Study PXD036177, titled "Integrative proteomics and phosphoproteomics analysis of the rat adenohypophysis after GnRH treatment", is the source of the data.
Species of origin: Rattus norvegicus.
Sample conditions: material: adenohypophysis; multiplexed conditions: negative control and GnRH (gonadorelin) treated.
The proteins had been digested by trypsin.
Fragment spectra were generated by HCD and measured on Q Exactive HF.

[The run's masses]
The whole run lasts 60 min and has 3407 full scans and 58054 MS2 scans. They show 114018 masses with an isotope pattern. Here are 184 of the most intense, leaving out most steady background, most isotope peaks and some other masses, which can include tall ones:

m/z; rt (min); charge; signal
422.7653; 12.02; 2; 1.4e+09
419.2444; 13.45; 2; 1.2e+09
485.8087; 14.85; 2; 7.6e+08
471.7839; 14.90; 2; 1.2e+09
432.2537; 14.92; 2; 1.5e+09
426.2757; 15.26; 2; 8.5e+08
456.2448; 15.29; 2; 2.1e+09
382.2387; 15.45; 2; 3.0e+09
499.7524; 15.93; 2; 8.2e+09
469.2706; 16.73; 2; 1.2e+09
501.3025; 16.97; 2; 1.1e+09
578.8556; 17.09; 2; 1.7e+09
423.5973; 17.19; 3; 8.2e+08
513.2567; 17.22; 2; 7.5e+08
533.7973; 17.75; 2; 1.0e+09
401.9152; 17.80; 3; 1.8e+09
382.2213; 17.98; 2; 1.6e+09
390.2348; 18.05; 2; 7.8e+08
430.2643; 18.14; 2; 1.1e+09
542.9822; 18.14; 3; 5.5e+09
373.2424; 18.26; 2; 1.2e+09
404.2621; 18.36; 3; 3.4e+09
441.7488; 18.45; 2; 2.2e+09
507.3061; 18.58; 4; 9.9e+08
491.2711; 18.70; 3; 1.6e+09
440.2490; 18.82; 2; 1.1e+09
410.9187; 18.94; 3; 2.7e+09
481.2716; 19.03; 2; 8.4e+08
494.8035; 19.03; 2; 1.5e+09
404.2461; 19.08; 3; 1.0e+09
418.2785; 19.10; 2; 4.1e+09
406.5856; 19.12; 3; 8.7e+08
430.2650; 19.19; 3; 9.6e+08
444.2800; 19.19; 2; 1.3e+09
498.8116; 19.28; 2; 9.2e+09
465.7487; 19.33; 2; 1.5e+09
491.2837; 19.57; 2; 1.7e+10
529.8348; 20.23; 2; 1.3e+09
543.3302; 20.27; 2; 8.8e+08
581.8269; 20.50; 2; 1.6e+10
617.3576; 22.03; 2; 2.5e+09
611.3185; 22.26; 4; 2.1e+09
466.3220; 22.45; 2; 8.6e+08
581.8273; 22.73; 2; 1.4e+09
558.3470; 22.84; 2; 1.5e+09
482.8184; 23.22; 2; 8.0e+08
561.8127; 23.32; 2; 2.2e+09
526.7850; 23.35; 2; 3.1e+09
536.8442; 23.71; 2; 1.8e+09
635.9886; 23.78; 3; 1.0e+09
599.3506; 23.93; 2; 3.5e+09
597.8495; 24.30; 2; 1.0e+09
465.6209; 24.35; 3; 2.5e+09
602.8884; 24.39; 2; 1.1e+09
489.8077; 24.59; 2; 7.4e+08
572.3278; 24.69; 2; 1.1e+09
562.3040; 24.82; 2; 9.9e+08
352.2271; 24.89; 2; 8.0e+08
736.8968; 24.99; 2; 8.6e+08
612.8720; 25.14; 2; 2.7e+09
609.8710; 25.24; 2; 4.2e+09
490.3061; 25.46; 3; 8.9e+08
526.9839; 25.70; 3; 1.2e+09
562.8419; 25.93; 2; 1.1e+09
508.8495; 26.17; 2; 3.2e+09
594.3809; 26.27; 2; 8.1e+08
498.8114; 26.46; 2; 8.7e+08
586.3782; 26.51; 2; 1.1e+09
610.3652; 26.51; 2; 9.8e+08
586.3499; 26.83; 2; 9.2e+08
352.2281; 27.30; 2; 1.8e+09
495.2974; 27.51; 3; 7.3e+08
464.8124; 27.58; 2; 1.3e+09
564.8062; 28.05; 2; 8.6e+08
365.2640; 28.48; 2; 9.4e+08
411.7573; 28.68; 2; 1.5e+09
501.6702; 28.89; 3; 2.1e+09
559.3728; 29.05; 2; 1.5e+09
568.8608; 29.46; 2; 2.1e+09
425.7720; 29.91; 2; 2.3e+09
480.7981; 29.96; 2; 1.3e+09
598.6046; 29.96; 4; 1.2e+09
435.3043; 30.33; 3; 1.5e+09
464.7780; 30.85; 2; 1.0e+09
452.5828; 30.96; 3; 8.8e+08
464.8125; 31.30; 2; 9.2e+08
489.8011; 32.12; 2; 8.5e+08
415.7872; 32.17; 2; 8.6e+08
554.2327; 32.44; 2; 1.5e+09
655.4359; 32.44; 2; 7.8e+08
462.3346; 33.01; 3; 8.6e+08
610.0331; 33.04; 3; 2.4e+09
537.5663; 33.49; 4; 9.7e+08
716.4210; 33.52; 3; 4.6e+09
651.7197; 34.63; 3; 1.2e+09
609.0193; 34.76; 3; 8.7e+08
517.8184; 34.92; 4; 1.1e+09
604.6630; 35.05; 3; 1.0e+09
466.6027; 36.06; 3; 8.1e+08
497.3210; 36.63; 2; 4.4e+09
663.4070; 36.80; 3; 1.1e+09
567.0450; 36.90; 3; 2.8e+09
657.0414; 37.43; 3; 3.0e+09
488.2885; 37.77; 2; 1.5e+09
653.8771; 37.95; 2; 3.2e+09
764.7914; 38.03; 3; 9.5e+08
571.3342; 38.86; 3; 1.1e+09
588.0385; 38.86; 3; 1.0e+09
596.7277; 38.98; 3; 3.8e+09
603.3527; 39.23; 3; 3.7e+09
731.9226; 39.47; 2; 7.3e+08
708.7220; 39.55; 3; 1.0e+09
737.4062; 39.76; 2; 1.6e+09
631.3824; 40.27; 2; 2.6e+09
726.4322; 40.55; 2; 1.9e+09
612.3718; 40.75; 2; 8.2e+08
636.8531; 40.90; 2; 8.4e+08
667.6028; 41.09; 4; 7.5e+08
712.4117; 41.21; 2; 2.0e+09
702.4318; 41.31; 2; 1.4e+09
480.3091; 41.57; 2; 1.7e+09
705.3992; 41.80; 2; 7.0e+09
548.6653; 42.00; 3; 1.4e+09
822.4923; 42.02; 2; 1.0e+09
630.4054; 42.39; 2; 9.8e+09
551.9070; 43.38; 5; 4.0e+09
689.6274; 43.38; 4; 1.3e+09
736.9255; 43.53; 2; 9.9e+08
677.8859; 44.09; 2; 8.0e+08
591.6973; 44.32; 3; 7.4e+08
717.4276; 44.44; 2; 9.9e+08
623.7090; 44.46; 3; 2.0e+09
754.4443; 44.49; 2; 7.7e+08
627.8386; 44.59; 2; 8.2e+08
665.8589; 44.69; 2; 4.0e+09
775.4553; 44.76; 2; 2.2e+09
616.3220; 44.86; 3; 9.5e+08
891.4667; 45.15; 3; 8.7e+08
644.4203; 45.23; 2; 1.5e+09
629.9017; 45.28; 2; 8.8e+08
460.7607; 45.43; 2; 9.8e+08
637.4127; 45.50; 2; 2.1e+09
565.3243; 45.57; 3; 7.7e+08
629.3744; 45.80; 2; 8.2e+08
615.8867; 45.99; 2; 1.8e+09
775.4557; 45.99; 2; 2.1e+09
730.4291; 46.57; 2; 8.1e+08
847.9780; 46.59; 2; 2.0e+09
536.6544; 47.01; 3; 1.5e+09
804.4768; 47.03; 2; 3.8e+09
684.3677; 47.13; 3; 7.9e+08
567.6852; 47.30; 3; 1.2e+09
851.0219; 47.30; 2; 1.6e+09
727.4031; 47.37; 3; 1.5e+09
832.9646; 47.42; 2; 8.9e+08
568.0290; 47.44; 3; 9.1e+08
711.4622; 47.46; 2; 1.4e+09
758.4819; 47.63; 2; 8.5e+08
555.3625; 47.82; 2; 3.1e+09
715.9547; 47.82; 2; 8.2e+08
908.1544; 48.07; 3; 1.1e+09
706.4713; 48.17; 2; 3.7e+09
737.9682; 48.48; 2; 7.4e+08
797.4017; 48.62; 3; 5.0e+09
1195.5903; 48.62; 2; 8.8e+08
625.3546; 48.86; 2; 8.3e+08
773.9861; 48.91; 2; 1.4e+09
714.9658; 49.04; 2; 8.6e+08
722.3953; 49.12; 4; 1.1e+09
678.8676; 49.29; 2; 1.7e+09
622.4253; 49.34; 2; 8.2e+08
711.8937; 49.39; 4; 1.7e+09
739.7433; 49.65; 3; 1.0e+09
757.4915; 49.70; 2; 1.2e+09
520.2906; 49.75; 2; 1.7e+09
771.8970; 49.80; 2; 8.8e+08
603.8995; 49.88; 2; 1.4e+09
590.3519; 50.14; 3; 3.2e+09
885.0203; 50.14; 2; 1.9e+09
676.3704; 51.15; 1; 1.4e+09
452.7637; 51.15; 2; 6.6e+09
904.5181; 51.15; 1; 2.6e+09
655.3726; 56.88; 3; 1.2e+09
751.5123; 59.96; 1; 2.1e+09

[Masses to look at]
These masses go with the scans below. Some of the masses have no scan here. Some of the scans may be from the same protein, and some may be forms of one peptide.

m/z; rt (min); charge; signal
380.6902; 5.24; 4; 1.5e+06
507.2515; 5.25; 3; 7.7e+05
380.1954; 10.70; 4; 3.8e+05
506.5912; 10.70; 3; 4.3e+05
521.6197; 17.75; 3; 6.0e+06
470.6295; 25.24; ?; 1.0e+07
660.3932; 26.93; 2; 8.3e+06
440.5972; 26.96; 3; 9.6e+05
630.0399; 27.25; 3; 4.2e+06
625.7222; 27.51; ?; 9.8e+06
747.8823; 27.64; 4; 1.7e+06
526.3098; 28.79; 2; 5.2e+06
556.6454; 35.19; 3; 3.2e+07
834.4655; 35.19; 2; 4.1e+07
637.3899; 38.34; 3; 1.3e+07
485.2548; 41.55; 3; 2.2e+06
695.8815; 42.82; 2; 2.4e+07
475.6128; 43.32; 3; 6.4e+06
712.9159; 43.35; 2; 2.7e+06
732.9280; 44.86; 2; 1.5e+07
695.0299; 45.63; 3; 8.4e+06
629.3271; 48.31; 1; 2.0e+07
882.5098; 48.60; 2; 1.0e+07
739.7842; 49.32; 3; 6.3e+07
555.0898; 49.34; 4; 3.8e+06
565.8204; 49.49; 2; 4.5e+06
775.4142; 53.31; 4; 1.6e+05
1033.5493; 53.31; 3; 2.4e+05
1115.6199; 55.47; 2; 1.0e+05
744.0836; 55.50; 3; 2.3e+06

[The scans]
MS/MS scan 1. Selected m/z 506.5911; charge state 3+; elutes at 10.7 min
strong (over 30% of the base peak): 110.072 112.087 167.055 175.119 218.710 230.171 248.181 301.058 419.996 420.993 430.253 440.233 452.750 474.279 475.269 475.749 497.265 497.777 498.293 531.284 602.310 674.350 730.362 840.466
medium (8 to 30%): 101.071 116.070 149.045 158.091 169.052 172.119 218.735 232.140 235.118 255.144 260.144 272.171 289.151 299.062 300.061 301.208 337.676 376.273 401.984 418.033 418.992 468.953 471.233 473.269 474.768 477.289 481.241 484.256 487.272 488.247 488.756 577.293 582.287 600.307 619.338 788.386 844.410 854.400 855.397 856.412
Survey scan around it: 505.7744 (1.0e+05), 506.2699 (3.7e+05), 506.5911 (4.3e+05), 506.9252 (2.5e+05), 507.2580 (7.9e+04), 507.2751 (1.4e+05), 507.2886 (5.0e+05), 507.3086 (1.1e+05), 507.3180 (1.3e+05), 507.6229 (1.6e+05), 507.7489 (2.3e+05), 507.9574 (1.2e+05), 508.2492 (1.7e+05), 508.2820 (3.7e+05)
Assignment: (+229.16)-WDAQNPHQHR (prob. 99%)
Protein: Hepatocyte growth factor-like protein (Mst1, F7FMS0)
Ion assignments:
175.119 → y1
440.233 → y3
577.293 → y4
289.151 → y4 2+
674.350 → y5
337.676 → y5 2+
788.386 → y6
602.310 → b3
730.362 → b4
844.410 → b5
158.091 → y1-NH3
101.071 → imm Q
110.072 → imm H
112.087 → imm R-NH3
230.171 → intact tag

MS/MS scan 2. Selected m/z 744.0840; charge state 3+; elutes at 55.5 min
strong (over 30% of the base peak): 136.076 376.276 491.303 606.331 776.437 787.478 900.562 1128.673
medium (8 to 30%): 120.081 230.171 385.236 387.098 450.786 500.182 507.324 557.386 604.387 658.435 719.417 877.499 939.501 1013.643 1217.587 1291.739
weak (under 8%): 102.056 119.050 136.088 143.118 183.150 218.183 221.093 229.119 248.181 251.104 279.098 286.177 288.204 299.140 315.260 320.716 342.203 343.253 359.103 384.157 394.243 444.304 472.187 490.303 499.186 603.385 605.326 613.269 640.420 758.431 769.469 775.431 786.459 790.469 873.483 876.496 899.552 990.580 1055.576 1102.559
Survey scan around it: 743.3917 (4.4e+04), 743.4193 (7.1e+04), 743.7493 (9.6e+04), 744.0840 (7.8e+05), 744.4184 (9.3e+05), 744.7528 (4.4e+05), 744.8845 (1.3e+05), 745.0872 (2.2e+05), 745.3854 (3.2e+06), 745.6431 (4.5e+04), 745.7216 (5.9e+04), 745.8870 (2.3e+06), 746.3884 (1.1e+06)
Assignment: (+229.16)-LTLTELIDYYGIDDK(+229.16) (prob. 99%)
Protein: Swi5-dependent recombination DNA repair protein 1 homolog (Sfr1, Q6TXG9)
Ion assignments:
376.276 → y1
491.303 → y2
606.331 → y3
719.417 → y4
776.437 → y5
939.501 → y6
1102.559 → y7
1217.587 → y8
343.253 → b1
444.304 → b2
557.386 → b3
658.435 → b4
787.478 → b5
900.562 → b6
1013.643 → b7
1128.673 → b8
1291.739 → b9
758.431 → y5-H2O
640.420 → b4-H2O
769.469 → b5-H2O
315.260 → a1
221.093 → int YG
229.119 → int ID
251.104 → int DY-CO
279.098 → int DY
342.203 → int LID
384.157 → int YYG
499.186 → int DYYG
102.056 → imm E
136.076 → imm Y
230.171 → intact tag

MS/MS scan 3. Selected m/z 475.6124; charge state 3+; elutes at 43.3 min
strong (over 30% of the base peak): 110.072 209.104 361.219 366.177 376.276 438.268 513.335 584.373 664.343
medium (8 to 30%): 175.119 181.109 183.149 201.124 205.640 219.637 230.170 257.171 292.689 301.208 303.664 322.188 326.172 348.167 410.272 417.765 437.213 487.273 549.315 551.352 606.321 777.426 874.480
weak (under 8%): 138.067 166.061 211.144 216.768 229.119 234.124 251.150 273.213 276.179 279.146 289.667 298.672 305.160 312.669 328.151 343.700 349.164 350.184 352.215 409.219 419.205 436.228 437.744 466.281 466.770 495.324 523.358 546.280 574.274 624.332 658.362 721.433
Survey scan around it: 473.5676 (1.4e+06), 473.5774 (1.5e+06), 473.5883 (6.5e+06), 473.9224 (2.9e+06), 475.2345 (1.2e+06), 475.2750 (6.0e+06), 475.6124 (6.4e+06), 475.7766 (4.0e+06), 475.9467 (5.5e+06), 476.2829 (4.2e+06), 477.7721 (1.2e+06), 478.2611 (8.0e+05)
Assignment: (+229.16)-AHLPLDINFR (prob. 99%)
Protein: Laminin subunit alpha-4 (Lama4, F1LTF8)
Ion assignments:
175.119 → y1
322.188 → y2
436.228 → y3
549.315 → y4
664.343 → y5
777.426 → y6
874.480 → y7
437.744 → y7 2+
301.208 → b1
438.268 → b2
219.637 → b2 2+
551.352 → b3
276.179 → b3 2+
305.160 → y2-NH3
419.205 → y3-NH3
273.213 → a1
410.272 → a2
523.358 → a3
326.172 → int PLD
110.072 → imm H
230.170 → intact tag

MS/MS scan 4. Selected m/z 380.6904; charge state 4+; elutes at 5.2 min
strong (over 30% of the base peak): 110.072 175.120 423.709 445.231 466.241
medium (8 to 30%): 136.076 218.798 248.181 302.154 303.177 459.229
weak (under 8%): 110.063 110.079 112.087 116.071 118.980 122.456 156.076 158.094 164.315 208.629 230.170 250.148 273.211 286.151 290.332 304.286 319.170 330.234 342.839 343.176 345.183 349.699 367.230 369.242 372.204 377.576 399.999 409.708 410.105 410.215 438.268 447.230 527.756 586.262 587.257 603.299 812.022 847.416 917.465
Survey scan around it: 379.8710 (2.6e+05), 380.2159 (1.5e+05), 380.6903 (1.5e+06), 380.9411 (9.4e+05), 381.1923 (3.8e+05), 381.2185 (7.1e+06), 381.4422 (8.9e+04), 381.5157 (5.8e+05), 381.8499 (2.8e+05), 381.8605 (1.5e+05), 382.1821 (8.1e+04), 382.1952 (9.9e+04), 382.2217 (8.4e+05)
Assignment: (+229.16)-REC(+57.02)GNAHYQR (prob. 99%)
Protein: Peptidyl-prolyl cis-trans isomerase FKBP8 (Fkbp8, Q3B7U9)
Ion assignments:
175.120 → y1
303.177 → y2
466.241 → y3
603.299 → y4
302.154 → y4 2+
423.709 → b5 2+
459.229 → b6 2+
527.756 → b7 2+
158.094 → y1-NH3
286.151 → y2-NH3
110.072 → imm H
112.087 → imm R-NH3
136.076 → imm Y
230.170 → intact tag

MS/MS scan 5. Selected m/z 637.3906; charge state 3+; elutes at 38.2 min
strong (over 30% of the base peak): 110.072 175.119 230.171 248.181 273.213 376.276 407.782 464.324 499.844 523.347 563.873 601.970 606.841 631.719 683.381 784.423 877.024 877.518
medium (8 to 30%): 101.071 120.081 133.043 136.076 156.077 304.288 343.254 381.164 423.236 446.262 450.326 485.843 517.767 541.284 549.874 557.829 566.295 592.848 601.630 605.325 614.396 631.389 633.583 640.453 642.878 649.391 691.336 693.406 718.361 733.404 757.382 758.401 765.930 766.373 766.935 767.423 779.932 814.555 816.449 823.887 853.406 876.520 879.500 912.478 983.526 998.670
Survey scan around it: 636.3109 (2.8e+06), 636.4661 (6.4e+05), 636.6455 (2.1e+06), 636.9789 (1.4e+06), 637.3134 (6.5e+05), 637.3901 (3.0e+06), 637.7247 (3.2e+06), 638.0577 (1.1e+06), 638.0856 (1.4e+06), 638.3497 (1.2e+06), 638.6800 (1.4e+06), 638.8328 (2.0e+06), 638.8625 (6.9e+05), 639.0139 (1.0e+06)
Assignment: (+229.16)-K(+229.16)LNLAQTC(+57.02)FK(+229.16) (prob. 98%)
Protein: a variant or close relative of Negative regulator of ubiquitin-like proteins 1 (Nub1, A0ABK0LZ87)
Ion assignments:
376.276 → y1
523.347 → y2
683.381 → y3
784.423 → y4
912.478 → y5
983.526 → y6
814.555 → b3
407.782 → b3 2+
464.324 → b4 2+
998.670 → b5
499.844 → b5 2+
563.873 → b6 2+
614.396 → b7 2+
631.389 → parent-H2O 3+
631.719 → parent-NH3 3+
101.071 → imm Q
120.081 → imm F
133.043 → imm C(cam)
230.171 → intact tag

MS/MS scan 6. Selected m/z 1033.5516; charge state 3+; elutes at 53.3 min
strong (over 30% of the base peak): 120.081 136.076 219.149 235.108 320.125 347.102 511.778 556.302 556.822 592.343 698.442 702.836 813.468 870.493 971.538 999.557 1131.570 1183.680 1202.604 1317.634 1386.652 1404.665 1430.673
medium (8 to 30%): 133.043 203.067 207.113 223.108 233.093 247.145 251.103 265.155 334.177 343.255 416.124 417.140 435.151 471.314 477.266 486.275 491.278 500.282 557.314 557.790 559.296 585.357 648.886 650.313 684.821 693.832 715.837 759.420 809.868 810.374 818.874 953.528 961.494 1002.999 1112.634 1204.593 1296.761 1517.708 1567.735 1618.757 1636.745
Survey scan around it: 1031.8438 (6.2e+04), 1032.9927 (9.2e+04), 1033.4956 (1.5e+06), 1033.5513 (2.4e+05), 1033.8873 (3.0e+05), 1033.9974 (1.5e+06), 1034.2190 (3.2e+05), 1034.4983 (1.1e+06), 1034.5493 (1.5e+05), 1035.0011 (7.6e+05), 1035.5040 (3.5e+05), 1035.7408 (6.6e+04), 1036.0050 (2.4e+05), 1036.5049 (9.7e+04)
Assignment: (+229.16)-LPLTDTELALIATSPEGADMASLQQQR (prob. 90%)
Protein: Perilipin (Plin3, A0A8I6A147)
Ion assignments:
559.296 → y4
759.420 → y6
961.494 → y8
1204.593 → y11
1430.673 → y13
715.837 → y13 2+
1517.708 → y14
1618.757 → y15
809.868 → y15 2+
343.255 → b1
999.557 → b7
1112.634 → b8
1183.680 → b9
1296.761 → b10
810.374 → y15 2+ 13C

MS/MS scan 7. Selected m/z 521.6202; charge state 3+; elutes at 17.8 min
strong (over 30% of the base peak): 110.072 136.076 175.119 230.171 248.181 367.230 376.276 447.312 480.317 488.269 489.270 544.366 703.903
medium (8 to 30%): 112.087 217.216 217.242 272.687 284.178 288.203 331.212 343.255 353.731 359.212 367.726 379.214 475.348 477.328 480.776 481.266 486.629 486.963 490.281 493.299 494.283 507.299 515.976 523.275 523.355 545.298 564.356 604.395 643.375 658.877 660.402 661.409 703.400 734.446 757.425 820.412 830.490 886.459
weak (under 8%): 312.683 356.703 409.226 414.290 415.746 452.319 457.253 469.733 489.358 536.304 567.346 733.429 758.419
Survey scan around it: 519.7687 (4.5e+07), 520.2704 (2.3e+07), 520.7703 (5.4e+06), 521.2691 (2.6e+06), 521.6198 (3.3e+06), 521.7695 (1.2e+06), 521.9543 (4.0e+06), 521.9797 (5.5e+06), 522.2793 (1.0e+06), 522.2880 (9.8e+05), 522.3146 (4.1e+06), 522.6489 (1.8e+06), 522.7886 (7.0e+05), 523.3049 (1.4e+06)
Assignment: (+229.16)-HIYNM(+15.99)DPAK(+229.16) (prob. 99%)
Protein: Laminin subunit alpha-4 (Lama4, F1LTF8)
Ion assignments:
376.276 → y1
447.312 → y2
544.366 → y3
272.687 → y3 2+
367.230 → b1
480.317 → b2
643.375 → b3
757.425 → b4
379.214 → b4 2+
452.319 → a2
110.072 → imm H
136.076 → imm Y
230.171 → intact tag

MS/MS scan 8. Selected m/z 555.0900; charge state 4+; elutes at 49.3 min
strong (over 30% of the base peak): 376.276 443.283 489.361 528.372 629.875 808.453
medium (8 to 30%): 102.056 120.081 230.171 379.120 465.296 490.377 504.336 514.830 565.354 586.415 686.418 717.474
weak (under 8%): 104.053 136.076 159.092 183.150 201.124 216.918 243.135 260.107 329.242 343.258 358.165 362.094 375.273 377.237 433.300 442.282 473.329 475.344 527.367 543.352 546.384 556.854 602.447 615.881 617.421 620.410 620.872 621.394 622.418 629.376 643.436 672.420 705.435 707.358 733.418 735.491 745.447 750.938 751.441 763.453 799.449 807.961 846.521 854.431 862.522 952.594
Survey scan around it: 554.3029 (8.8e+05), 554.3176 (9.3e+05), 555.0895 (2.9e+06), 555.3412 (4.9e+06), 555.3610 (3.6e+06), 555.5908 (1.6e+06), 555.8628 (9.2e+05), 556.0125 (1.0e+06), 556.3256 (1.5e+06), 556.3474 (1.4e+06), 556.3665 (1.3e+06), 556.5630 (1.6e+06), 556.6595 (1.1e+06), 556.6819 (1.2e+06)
Assignment: (+229.16)-IK(+229.16)NDVTELEDLIK(+229.16) (prob. 99%)
Protein: Swi5-dependent recombination DNA repair protein 1 homolog (Sfr1, Q6TXG9)
Ion assignments:
376.276 → y1
489.361 → y2
602.447 → y3
717.474 → y4
846.521 → y5
343.258 → b1
465.296 → b4 2+
514.830 → b5 2+
565.354 → b6 2+
629.875 → b7 2+
686.418 → b8 2+
750.938 → b9 2+
808.453 → b10 2+
620.872 → b7-H2O 2+
799.449 → b10-H2O 2+
201.124 → int VT
243.135 → int EL
358.165 → int LED
102.056 → imm E
230.171 → intact tag
751.441 → b9 2+ 13C

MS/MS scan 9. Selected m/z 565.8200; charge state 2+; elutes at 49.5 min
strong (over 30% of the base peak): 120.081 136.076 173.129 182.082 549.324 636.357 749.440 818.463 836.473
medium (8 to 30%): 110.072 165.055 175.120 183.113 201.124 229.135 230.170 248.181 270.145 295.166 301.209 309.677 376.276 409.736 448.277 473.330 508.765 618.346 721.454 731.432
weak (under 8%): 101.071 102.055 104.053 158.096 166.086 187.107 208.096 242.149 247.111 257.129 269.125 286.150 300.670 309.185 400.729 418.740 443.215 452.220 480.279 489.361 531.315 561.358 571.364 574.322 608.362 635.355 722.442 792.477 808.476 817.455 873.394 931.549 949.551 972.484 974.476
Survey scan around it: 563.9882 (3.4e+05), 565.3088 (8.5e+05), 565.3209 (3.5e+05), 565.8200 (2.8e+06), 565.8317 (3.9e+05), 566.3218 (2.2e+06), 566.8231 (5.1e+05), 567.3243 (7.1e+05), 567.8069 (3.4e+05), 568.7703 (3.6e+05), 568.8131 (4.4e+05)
Assignment: (+229.16)-AFTSISLY (prob. 99%)
Protein: Laminin subunit alpha-4 (Lama4, F1LTF8)
Ion assignments:
182.082 → y1
295.166 → y2
301.209 → b1
448.277 → b2
549.324 → b3
636.357 → b4
749.440 → b5
836.473 → b6
949.551 → b7
531.315 → b3-H2O
618.346 → b4-H2O
731.432 → b5-H2O
818.463 → b6-H2O
931.549 → b7-H2O
608.362 → a4
808.476 → a6
173.129 → int SI-CO
183.113 → int SI-H2O
201.124 → int SI
120.081 → imm F
136.076 → imm Y
230.170 → intact tag

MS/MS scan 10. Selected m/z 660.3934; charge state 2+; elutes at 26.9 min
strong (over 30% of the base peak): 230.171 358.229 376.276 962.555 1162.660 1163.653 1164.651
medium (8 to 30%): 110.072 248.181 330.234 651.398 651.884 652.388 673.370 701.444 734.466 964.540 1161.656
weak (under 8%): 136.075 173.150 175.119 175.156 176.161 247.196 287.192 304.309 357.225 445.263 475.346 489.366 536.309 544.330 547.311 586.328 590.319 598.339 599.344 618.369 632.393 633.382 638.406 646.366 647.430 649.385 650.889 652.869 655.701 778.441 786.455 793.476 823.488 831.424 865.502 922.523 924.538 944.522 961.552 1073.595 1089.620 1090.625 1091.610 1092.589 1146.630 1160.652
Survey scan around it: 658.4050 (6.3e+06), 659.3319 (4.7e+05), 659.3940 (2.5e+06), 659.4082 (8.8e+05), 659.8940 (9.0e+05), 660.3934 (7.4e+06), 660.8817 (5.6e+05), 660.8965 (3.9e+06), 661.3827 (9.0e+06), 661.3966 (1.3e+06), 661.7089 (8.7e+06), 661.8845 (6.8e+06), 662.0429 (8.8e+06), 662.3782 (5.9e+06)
Assignment: (+229.16)-QPMSGTLK(+229.16) (prob. 98%)
Protein: Swi5-dependent recombination DNA repair protein 1 homolog (Sfr1, Q6TXG9)
Ion assignments:
376.276 → y1
647.430 → y4
734.466 → y5
865.502 → y6
962.555 → y7
358.229 → b1
586.328 → b3
831.424 → b6
330.234 → a1
651.884 → parent-NH3 2+
230.171 → intact tag
652.388 → parent-NH3 2+ 13C

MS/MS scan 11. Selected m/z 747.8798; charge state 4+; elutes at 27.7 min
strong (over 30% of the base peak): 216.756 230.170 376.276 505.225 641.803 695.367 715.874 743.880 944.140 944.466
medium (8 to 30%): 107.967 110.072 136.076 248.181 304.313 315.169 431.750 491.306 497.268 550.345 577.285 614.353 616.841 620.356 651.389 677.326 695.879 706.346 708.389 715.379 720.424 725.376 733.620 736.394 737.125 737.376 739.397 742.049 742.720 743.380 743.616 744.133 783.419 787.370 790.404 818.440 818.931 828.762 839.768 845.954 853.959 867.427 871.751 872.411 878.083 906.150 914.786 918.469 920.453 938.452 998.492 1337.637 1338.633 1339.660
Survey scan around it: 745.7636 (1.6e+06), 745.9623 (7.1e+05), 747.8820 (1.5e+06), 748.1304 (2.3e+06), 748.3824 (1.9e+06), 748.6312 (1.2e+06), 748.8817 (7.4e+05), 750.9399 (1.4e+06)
Assignment: (+229.16)-C(+57.02)N(+0.98)K(+229.16)MC(+57.02)EAGYSTSYK(+229.16)EDK(+229.16) (prob. 99%)
Protein: Cathepsin B (Ctsb, P00787)
Ion assignments:
376.276 → y1
491.306 → y2
620.356 → y3
614.353 → y6 2+
708.389 → y8 2+
818.440 → y10 2+
853.959 → y11 2+
918.469 → y12 2+
998.492 → y13 2+
828.762 → y15 3+
505.225 → b2
431.750 → b3 2+
497.268 → b4 2+
577.285 → b5 2+
641.803 → b6 2+
677.326 → b7 2+
787.370 → b9 2+
790.404 → b14 3+
871.751 → b16 3+
872.411 → b11-H2O 2+
743.380 → parent-H2O 4+
743.616 → parent-NH3 4+
136.076 → imm Y
230.170 → intact tag

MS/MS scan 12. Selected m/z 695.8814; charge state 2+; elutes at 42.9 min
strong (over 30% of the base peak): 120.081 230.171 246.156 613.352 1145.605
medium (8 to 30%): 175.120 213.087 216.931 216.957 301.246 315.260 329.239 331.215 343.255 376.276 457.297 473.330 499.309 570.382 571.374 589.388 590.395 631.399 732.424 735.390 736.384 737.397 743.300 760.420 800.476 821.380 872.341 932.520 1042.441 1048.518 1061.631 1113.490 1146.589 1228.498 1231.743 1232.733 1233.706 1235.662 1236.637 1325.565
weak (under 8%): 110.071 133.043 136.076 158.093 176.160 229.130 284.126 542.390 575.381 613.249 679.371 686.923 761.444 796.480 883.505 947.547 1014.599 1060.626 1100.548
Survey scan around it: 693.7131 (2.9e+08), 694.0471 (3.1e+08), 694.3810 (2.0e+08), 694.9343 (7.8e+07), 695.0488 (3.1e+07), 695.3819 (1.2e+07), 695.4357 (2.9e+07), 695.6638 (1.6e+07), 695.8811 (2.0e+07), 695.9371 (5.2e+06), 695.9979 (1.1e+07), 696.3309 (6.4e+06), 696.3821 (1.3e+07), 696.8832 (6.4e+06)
Assignment: (+229.16)-INLPESFDAR (prob. 99%)
Protein: Cathepsin B (Ctsb, P00787)
Ion assignments:
175.120 → y1
246.156 → y2
821.380 → y7
1048.518 → y9
343.255 → b1
457.297 → b2
570.382 → b3
796.480 → b5
883.505 → b6
1145.605 → b8
158.093 → y1-NH3
229.130 → y2-NH3
315.260 → a1
542.390 → a3
120.081 → imm F
230.171 → intact tag

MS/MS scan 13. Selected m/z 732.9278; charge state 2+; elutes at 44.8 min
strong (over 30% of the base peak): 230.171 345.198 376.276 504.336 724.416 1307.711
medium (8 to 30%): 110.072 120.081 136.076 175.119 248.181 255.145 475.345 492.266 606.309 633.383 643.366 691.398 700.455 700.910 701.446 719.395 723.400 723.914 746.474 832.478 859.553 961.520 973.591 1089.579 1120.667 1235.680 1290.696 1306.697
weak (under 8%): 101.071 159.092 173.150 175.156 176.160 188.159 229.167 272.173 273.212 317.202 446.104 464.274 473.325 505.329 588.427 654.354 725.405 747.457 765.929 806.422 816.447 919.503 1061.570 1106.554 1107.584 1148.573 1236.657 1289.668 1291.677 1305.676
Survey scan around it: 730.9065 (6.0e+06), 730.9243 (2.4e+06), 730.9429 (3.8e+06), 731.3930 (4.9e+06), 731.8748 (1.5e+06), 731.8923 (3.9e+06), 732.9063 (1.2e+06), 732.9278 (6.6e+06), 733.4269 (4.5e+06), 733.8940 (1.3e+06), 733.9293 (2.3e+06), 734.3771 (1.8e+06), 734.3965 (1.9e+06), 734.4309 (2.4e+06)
Assignment: (+229.16)-DFNLLEQK(+229.16) (prob. 99%)
Protein: Laminin subunit alpha-4 (Lama4, F1LTF8)
Ion assignments:
376.276 → y1
504.336 → y2
633.383 → y3
859.553 → y5
973.591 → y6
1120.667 → y7
345.198 → b1
492.266 → b2
606.309 → b3
719.395 → b4
832.478 → b5
961.520 → b6
1089.579 → b7
317.202 → a1
464.274 → a2
691.398 → a4
724.416 → parent-NH3 2+
101.071 → imm Q
120.081 → imm F
230.171 → intact tag

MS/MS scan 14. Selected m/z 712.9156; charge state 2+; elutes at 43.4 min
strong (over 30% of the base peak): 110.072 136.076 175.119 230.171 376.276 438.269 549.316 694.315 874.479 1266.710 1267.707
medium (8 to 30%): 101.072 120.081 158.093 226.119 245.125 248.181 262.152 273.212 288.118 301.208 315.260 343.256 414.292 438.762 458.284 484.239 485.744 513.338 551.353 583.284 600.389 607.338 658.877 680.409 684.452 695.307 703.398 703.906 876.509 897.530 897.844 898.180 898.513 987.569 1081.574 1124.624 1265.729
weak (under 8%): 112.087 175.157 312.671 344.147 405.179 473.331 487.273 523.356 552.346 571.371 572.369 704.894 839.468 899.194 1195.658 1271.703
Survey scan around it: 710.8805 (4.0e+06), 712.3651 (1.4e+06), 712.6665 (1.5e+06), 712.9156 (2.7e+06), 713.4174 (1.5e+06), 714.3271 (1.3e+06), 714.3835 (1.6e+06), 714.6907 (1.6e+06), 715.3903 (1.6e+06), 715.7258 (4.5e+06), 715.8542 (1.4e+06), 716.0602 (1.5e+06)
The same neutral mass as scan 3, in a different charge state and at about the same time. The peaks in common include scan 3's b1, b2, b3, y1, y4 and y7.
Assignment: (+229.16)-AHLPLDINFR (prob. 99%)
Protein: Laminin subunit alpha-4 (Lama4, F1LTF8)
Ion assignments:
175.119 → y1
549.316 → y4
874.479 → y7
987.569 → y8
1124.624 → y9
301.208 → b1
438.269 → b2
551.353 → b3
876.509 → b6
438.762 → b6 2+
158.093 → y1-NH3
273.212 → a1
523.356 → a3
703.906 → parent-H2O 2+
110.072 → imm H
112.087 → imm R-NH3
120.081 → imm F
230.171 → intact tag

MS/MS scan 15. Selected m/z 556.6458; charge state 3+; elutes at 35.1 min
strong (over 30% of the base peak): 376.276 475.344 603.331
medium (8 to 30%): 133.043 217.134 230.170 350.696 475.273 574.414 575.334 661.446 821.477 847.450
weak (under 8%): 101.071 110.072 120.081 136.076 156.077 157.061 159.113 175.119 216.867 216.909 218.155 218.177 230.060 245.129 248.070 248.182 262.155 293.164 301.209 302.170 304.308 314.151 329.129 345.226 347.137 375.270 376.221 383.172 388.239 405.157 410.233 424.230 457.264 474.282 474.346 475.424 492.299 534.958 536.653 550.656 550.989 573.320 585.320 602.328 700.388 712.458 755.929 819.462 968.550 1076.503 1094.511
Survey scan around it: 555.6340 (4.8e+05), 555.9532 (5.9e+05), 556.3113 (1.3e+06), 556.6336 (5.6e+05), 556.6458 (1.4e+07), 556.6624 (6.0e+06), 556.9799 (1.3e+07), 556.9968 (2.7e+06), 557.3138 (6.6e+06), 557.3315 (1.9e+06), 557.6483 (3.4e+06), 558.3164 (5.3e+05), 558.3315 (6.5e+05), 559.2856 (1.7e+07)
Assignment: (+229.16)-ASSQPFC(+57.02)SVVK(+229.16) (prob. 99%)
Protein: Swi5-dependent recombination DNA repair protein 1 homolog (Sfr1, Q6TXG9)
Ion assignments:
376.276 → y1
475.344 → y2
574.414 → y3
661.446 → y4
821.477 → y5
968.550 → y6
301.209 → b1
388.239 → b2
475.273 → b3
603.331 → b4
700.388 → b5
847.450 → b6
1094.511 → b8
457.264 → b3-H2O
585.320 → b4-H2O
1076.503 → b8-H2O
575.334 → a4
819.462 → a6
217.134 → int PF-CO
230.060 → int C(+57.02)S-H2O
245.129 → int PF
248.070 → int C(+57.02)S
329.129 → int C(+57.02)SV-H2O
347.137 → int C(+57.02)SV
405.157 → int PFC(+57.02)
101.071 → imm Q
120.081 → imm F
133.043 → imm C(cam)
230.170 → intact tag

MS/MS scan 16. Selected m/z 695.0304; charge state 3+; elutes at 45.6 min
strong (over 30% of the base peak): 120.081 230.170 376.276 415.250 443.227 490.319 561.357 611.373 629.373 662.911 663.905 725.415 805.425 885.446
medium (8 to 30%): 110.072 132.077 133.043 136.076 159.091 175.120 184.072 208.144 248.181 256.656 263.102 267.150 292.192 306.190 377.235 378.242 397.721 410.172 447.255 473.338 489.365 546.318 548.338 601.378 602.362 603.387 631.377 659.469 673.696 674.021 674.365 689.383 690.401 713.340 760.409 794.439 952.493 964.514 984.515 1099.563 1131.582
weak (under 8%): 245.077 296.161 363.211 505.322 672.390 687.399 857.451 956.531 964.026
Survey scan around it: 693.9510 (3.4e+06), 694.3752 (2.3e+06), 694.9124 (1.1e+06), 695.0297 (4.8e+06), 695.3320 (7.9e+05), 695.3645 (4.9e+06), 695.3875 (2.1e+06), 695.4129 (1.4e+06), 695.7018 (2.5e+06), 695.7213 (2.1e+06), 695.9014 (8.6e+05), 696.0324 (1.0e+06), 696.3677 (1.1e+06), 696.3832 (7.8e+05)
Assignment: (+229.16)-ANPVNC(+57.02)VFFDEANK(+229.16) (prob. 99%)
Protein: Regulator of MON1-CCZ1 complex (Rmc1, Q5PPI8)
Ion assignments:
376.276 → y1
490.319 → y2
561.357 → y3
690.401 → y4
805.425 → y5
952.493 → y6
1099.563 → y7
415.250 → b2
611.373 → b4
725.415 → b5
885.446 → b6
984.515 → b7
1131.582 → b8
672.390 → y4-H2O
857.451 → a6
410.172 → int FFD
120.081 → imm F
133.043 → imm C(cam)
230.170 → intact tag

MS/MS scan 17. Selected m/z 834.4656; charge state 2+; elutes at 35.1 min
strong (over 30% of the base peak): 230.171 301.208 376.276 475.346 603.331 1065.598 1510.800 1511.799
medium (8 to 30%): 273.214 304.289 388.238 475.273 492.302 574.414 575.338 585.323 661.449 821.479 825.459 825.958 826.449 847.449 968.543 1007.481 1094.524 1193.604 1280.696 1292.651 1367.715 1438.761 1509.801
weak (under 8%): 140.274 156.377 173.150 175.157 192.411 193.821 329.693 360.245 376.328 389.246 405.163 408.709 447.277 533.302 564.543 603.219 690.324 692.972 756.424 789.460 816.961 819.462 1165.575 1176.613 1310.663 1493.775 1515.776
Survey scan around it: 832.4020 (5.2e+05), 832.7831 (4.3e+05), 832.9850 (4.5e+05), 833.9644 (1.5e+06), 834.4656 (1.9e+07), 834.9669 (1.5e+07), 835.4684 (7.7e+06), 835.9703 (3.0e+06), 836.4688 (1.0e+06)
Same neutral mass as scan 15, at another charge and at about the same time. The peaks in common include that scan's b6, b8, y1, y2, y3, y4, y5 and y6.
Assignment: (+229.16)-ASSQPFC(+57.02)SVVK(+229.16) (prob. 99%)
Protein: Swi5-dependent recombination DNA repair protein 1 homolog (Sfr1, Q6TXG9)
Ion assignments:
376.276 → y1
475.346 → y2
574.414 → y3
661.449 → y4
821.479 → y5
968.543 → y6
1065.598 → y7
533.302 → y7 2+
1280.696 → y9
1367.715 → y10
301.208 → b1
388.238 → b2
475.273 → b3
603.331 → b4
847.449 → b6
1007.481 → b7
1094.524 → b8
1292.651 → b10
1176.613 → y8-NH3
585.323 → b4-H2O
273.214 → a1
360.245 → a2
447.277 → a3
575.338 → a4
819.462 → a6
825.459 → parent-H2O 2+
825.958 → parent-NH3 2+
405.163 → int PFC(+57.02)
690.324 → int PFC(+57.02)SVV
230.171 → intact tag

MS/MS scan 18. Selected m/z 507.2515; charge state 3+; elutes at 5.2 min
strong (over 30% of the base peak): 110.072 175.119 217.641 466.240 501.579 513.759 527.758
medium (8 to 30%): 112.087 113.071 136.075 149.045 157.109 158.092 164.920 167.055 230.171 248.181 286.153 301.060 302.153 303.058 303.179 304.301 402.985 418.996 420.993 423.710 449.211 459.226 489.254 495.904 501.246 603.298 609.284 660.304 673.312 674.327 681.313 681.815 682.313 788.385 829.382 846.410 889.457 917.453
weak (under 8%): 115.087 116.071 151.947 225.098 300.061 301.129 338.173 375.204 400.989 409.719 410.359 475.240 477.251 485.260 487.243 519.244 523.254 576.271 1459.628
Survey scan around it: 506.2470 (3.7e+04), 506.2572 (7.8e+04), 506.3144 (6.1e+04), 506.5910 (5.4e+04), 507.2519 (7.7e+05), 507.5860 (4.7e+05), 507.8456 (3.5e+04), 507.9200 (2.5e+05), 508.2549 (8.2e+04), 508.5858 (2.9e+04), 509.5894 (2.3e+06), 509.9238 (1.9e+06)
The same neutral mass as scan 4, in a different charge state and at about the same time. Recurring here: that scan's b5 2+, b6 2+, b7 2+, y1, y2, y3, y4 and y4 2+.
Assignment: (+229.16)-REC(+57.02)GNAHYQR (prob. 99%)
Protein: Peptidyl-prolyl cis-trans isomerase FKBP8 (Fkbp8, Q3B7U9)
Ion assignments:
175.119 → y1
303.179 → y2
466.240 → y3
603.298 → y4
302.153 → y4 2+
674.327 → y5
788.385 → y6
338.173 → b3 2+
846.410 → b5
423.710 → b5 2+
917.453 → b6
459.226 → b6 2+
527.758 → b7 2+
609.284 → b8 2+
673.312 → b9 2+
157.109 → y1-H2O
158.092 → y1-NH3
286.153 → y2-NH3
449.211 → y3-NH3
829.382 → b5-NH3
519.244 → b7-NH3 2+
501.246 → parent-H2O 3+
501.579 → parent-NH3 3+
301.129 → int HY
110.072 → imm H
112.087 → imm R-NH3
136.075 → imm Y
230.171 → intact tag

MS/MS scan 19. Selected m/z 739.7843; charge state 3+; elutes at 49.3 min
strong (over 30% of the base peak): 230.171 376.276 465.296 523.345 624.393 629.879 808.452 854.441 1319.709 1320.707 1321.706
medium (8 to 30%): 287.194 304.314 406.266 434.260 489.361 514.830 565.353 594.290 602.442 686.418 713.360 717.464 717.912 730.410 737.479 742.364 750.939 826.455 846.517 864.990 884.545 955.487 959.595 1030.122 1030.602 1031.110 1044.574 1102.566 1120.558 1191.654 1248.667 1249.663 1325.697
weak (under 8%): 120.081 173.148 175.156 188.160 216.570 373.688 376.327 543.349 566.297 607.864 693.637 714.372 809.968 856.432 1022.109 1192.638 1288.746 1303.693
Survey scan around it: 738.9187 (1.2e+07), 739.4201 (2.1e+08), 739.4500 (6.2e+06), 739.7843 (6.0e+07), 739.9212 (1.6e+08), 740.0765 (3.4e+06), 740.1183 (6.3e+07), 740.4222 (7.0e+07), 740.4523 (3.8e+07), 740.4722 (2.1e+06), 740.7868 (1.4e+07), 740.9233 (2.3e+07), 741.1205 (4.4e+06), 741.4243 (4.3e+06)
The same neutral mass as scan 8, at another charge and at about the same time. The peaks in common include that scan's b8 2+, b9 2+, b10 2+, y1, y2, y3, y4 and y5.
Assignment: (+229.16)-IK(+229.16)NDVTELEDLIK(+229.16) (prob. 99%)
Protein: Swi5-dependent recombination DNA repair protein 1 homolog (Sfr1, Q6TXG9)
Ion assignments:
376.276 → y1
489.361 → y2
602.442 → y3
717.464 → y4
846.517 → y5
959.595 → y6
1288.746 → y9
465.296 → b4 2+
514.830 → b5 2+
565.353 → b6 2+
629.879 → b7 2+
686.418 → b8 2+
750.939 → b9 2+
808.452 → b10 2+
864.990 → b11 2+
230.171 → intact tag
Probable second peptide in the scan: (+229.16)-GFC(+57.02)FITFK(+229.16) (2+), giving b2 434.260, y2 523.345, b3 594.290, y3 624.393, y4 737.479, b5 854.441, y5 884.545, b6 955.487, y6 1044.574, b7 1102.566

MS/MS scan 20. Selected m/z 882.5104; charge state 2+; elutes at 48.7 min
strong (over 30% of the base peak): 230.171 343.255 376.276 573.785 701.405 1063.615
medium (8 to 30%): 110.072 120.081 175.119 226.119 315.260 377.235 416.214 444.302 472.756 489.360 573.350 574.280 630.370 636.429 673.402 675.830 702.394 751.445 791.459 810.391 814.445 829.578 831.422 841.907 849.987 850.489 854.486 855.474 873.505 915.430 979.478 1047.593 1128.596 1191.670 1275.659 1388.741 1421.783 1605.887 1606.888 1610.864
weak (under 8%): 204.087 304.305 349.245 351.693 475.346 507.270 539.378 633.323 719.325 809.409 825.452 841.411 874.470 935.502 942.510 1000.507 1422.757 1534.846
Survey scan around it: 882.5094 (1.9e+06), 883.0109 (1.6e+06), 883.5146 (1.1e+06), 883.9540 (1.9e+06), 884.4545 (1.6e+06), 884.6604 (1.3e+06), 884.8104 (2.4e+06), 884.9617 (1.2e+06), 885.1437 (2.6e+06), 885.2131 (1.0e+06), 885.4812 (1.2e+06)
Assignment: (+229.16)-LTEGAPSGWFLK(+229.16) (prob. 99%)
Protein: NHL repeat containing 2 (Nhlrc2, A0ABK0M4I3)
Ion assignments:
376.276 → y1
489.360 → y2
636.429 → y3
1063.615 → y7
1191.670 → y9
343.255 → b1
444.302 → b2
573.350 → b3
630.370 → b4
701.405 → b5
942.510 → b8
1128.596 → b9
1275.659 → b10
1388.741 → b11
315.260 → a1
873.505 → parent-H2O 2+
226.119 → int GAP
120.081 → imm F
230.171 → intact tag

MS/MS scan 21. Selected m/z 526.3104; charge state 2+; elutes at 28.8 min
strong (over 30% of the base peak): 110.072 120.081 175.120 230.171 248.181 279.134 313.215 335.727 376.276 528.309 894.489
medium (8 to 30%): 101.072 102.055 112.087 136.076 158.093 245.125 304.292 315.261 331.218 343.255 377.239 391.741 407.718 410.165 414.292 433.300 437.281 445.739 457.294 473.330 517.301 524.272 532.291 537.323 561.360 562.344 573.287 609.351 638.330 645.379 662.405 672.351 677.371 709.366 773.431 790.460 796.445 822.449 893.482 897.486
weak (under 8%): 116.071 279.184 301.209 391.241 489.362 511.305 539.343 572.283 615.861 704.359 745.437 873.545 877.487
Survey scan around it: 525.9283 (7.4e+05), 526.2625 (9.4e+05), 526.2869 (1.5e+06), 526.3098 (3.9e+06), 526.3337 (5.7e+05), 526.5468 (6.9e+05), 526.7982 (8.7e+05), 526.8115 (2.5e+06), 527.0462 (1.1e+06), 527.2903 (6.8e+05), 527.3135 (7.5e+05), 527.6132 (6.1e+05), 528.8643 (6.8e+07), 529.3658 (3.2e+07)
Assignment: (+229.16)-LAFTQSR (prob. 99%)
Protein: Laminin subunit alpha-4 (Lama4, F1LTF8)
Ion assignments:
175.120 → y1
638.330 → y5
709.366 → y6
343.255 → b1
414.292 → b2
561.360 → b3
662.405 → b4
790.460 → b5
877.487 → b6
158.093 → y1-NH3
245.125 → y2-NH3
773.431 → b5-NH3
315.261 → a1
517.301 → parent-H2O 2+
101.072 → imm Q
112.087 → imm R-NH3
120.081 → imm F
230.171 → intact tag

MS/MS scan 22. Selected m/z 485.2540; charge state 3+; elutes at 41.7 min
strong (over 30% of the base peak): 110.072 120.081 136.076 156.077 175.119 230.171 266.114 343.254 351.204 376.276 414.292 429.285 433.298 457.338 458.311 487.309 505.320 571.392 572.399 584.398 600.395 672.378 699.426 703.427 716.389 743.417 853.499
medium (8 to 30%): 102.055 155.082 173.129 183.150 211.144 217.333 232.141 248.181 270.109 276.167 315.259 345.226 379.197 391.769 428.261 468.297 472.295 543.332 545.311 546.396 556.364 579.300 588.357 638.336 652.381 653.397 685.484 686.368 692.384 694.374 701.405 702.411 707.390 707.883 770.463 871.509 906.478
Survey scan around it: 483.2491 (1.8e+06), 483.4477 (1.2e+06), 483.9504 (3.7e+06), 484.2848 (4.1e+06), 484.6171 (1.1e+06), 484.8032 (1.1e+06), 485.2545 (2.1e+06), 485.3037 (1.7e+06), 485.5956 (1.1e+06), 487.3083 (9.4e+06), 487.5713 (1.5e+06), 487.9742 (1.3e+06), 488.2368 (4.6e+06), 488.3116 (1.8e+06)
Assignment: unidentified

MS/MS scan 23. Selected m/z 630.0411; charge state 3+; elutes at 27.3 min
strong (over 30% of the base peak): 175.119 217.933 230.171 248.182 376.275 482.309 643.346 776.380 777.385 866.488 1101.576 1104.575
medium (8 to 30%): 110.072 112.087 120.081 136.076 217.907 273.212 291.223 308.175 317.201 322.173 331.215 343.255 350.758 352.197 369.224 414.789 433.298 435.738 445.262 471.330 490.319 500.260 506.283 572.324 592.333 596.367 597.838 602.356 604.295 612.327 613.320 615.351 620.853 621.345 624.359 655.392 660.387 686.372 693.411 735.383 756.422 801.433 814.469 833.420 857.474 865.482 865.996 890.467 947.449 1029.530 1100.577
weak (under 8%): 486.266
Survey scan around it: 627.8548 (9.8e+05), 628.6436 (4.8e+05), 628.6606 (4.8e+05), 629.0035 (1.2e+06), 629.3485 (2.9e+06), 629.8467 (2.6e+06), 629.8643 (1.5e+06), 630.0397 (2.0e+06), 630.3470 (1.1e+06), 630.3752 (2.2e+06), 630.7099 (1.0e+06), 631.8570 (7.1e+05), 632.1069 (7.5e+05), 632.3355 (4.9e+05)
Assignment: (+229.16)-K(+229.16)IQINNSENTLR (prob. 90%)
Protein: Laminin subunit alpha-4 (Lama4, F1LTF8)
Ion assignments:
175.119 → y1
833.420 → y7
947.449 → y8
350.758 → b2 2+
414.789 → b3 2+
471.330 → b4 2+
693.411 → b8 2+
486.266 → y4-NH3
624.359 → parent-NH3 3+
112.087 → imm R-NH3
230.171 → intact tag

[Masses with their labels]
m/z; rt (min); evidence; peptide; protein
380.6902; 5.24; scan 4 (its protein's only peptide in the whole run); (+229.16)-REC(+57.02)GNAHYQR; Fkbp8 (rests on one peptide)
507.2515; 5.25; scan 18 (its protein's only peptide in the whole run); (+229.16)-REC(+57.02)GNAHYQR; Fkbp8 (rests on one peptide)
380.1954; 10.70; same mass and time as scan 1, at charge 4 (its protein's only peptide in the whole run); (+229.16)-WDAQNPHQHR; Mst1 (rests on one peptide)
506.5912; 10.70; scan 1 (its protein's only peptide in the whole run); (+229.16)-WDAQNPHQHR; Mst1 (rests on one peptide)
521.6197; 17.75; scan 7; (+229.16)-HIYNM(+15.99)DPAK(+229.16); Lama4
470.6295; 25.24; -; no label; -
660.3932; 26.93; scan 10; (+229.16)-QPMSGTLK(+229.16); Sfr1
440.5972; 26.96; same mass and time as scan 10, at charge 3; (+229.16)-QPMSGTLK(+229.16); Sfr1
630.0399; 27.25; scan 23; (+229.16)-K(+229.16)IQINNSENTLR; Lama4
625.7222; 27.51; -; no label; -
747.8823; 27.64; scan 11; (+229.16)-C(+57.02)N(+0.98)K(+229.16)MC(+57.02)EAGYSTSYK(+229.16)EDK(+229.16); Ctsb
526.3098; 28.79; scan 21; (+229.16)-LAFTQSR; Lama4
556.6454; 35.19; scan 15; (+229.16)-ASSQPFC(+57.02)SVVK(+229.16); Sfr1
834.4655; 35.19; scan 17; (+229.16)-ASSQPFC(+57.02)SVVK(+229.16); Sfr1
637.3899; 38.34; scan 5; (+229.16)-K(+229.16)LNLAQTC(+57.02)FK(+229.16); a variant or close relative of Nub1
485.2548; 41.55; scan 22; no label; -
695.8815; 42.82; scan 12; (+229.16)-INLPESFDAR; Ctsb
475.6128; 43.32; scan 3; (+229.16)-AHLPLDINFR; Lama4
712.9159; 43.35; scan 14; (+229.16)-AHLPLDINFR; Lama4
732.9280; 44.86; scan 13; (+229.16)-DFNLLEQK(+229.16); Lama4
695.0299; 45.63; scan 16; (+229.16)-ANPVNC(+57.02)VFFDEANK(+229.16); Rmc1
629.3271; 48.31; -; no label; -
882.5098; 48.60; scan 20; (+229.16)-LTEGAPSGWFLK(+229.16); Nhlrc2
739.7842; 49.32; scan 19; (+229.16)-IK(+229.16)NDVTELEDLIK(+229.16); Sfr1
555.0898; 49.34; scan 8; (+229.16)-IK(+229.16)NDVTELEDLIK(+229.16); Sfr1
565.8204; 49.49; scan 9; (+229.16)-AFTSISLY; Lama4
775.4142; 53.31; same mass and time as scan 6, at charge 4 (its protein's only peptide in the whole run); (+229.16)-LPLTDTELALIATSPEGADMASLQQQR; Plin3 (rests on one peptide)
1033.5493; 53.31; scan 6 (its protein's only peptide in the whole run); (+229.16)-LPLTDTELALIATSPEGADMASLQQQR; Plin3 (rests on one peptide)
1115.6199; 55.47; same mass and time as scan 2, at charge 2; (+229.16)-LTLTELIDYYGIDDK(+229.16); Sfr1
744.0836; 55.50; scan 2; (+229.16)-LTLTELIDYYGIDDK(+229.16); Sfr1

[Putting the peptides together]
- Scans 2, 8, 10, 15, 17 and 19: 4 peptides of Swi5-dependent recombination DNA repair protein 1 homolog (Sfr1, Q6TXG9). These scans cover residues 56-63, 71-81, 186-198 and 223-237 of its 251 residues.
- Scans 3, 7, 9, 13, 14, 21 and 23: 6 peptides of Laminin subunit alpha-4 (Lama4, F1LTF8). These scans cover residues 329-340, 850-857, 1018-1026, 1035-1041, 1185-1194 and 1206-1213 of its 1817 residues.
- Scans 11 and 12: 2 peptides of Cathepsin B (Ctsb, P00787). These scans cover residues 78-87 and 207-223 of its 339 residues.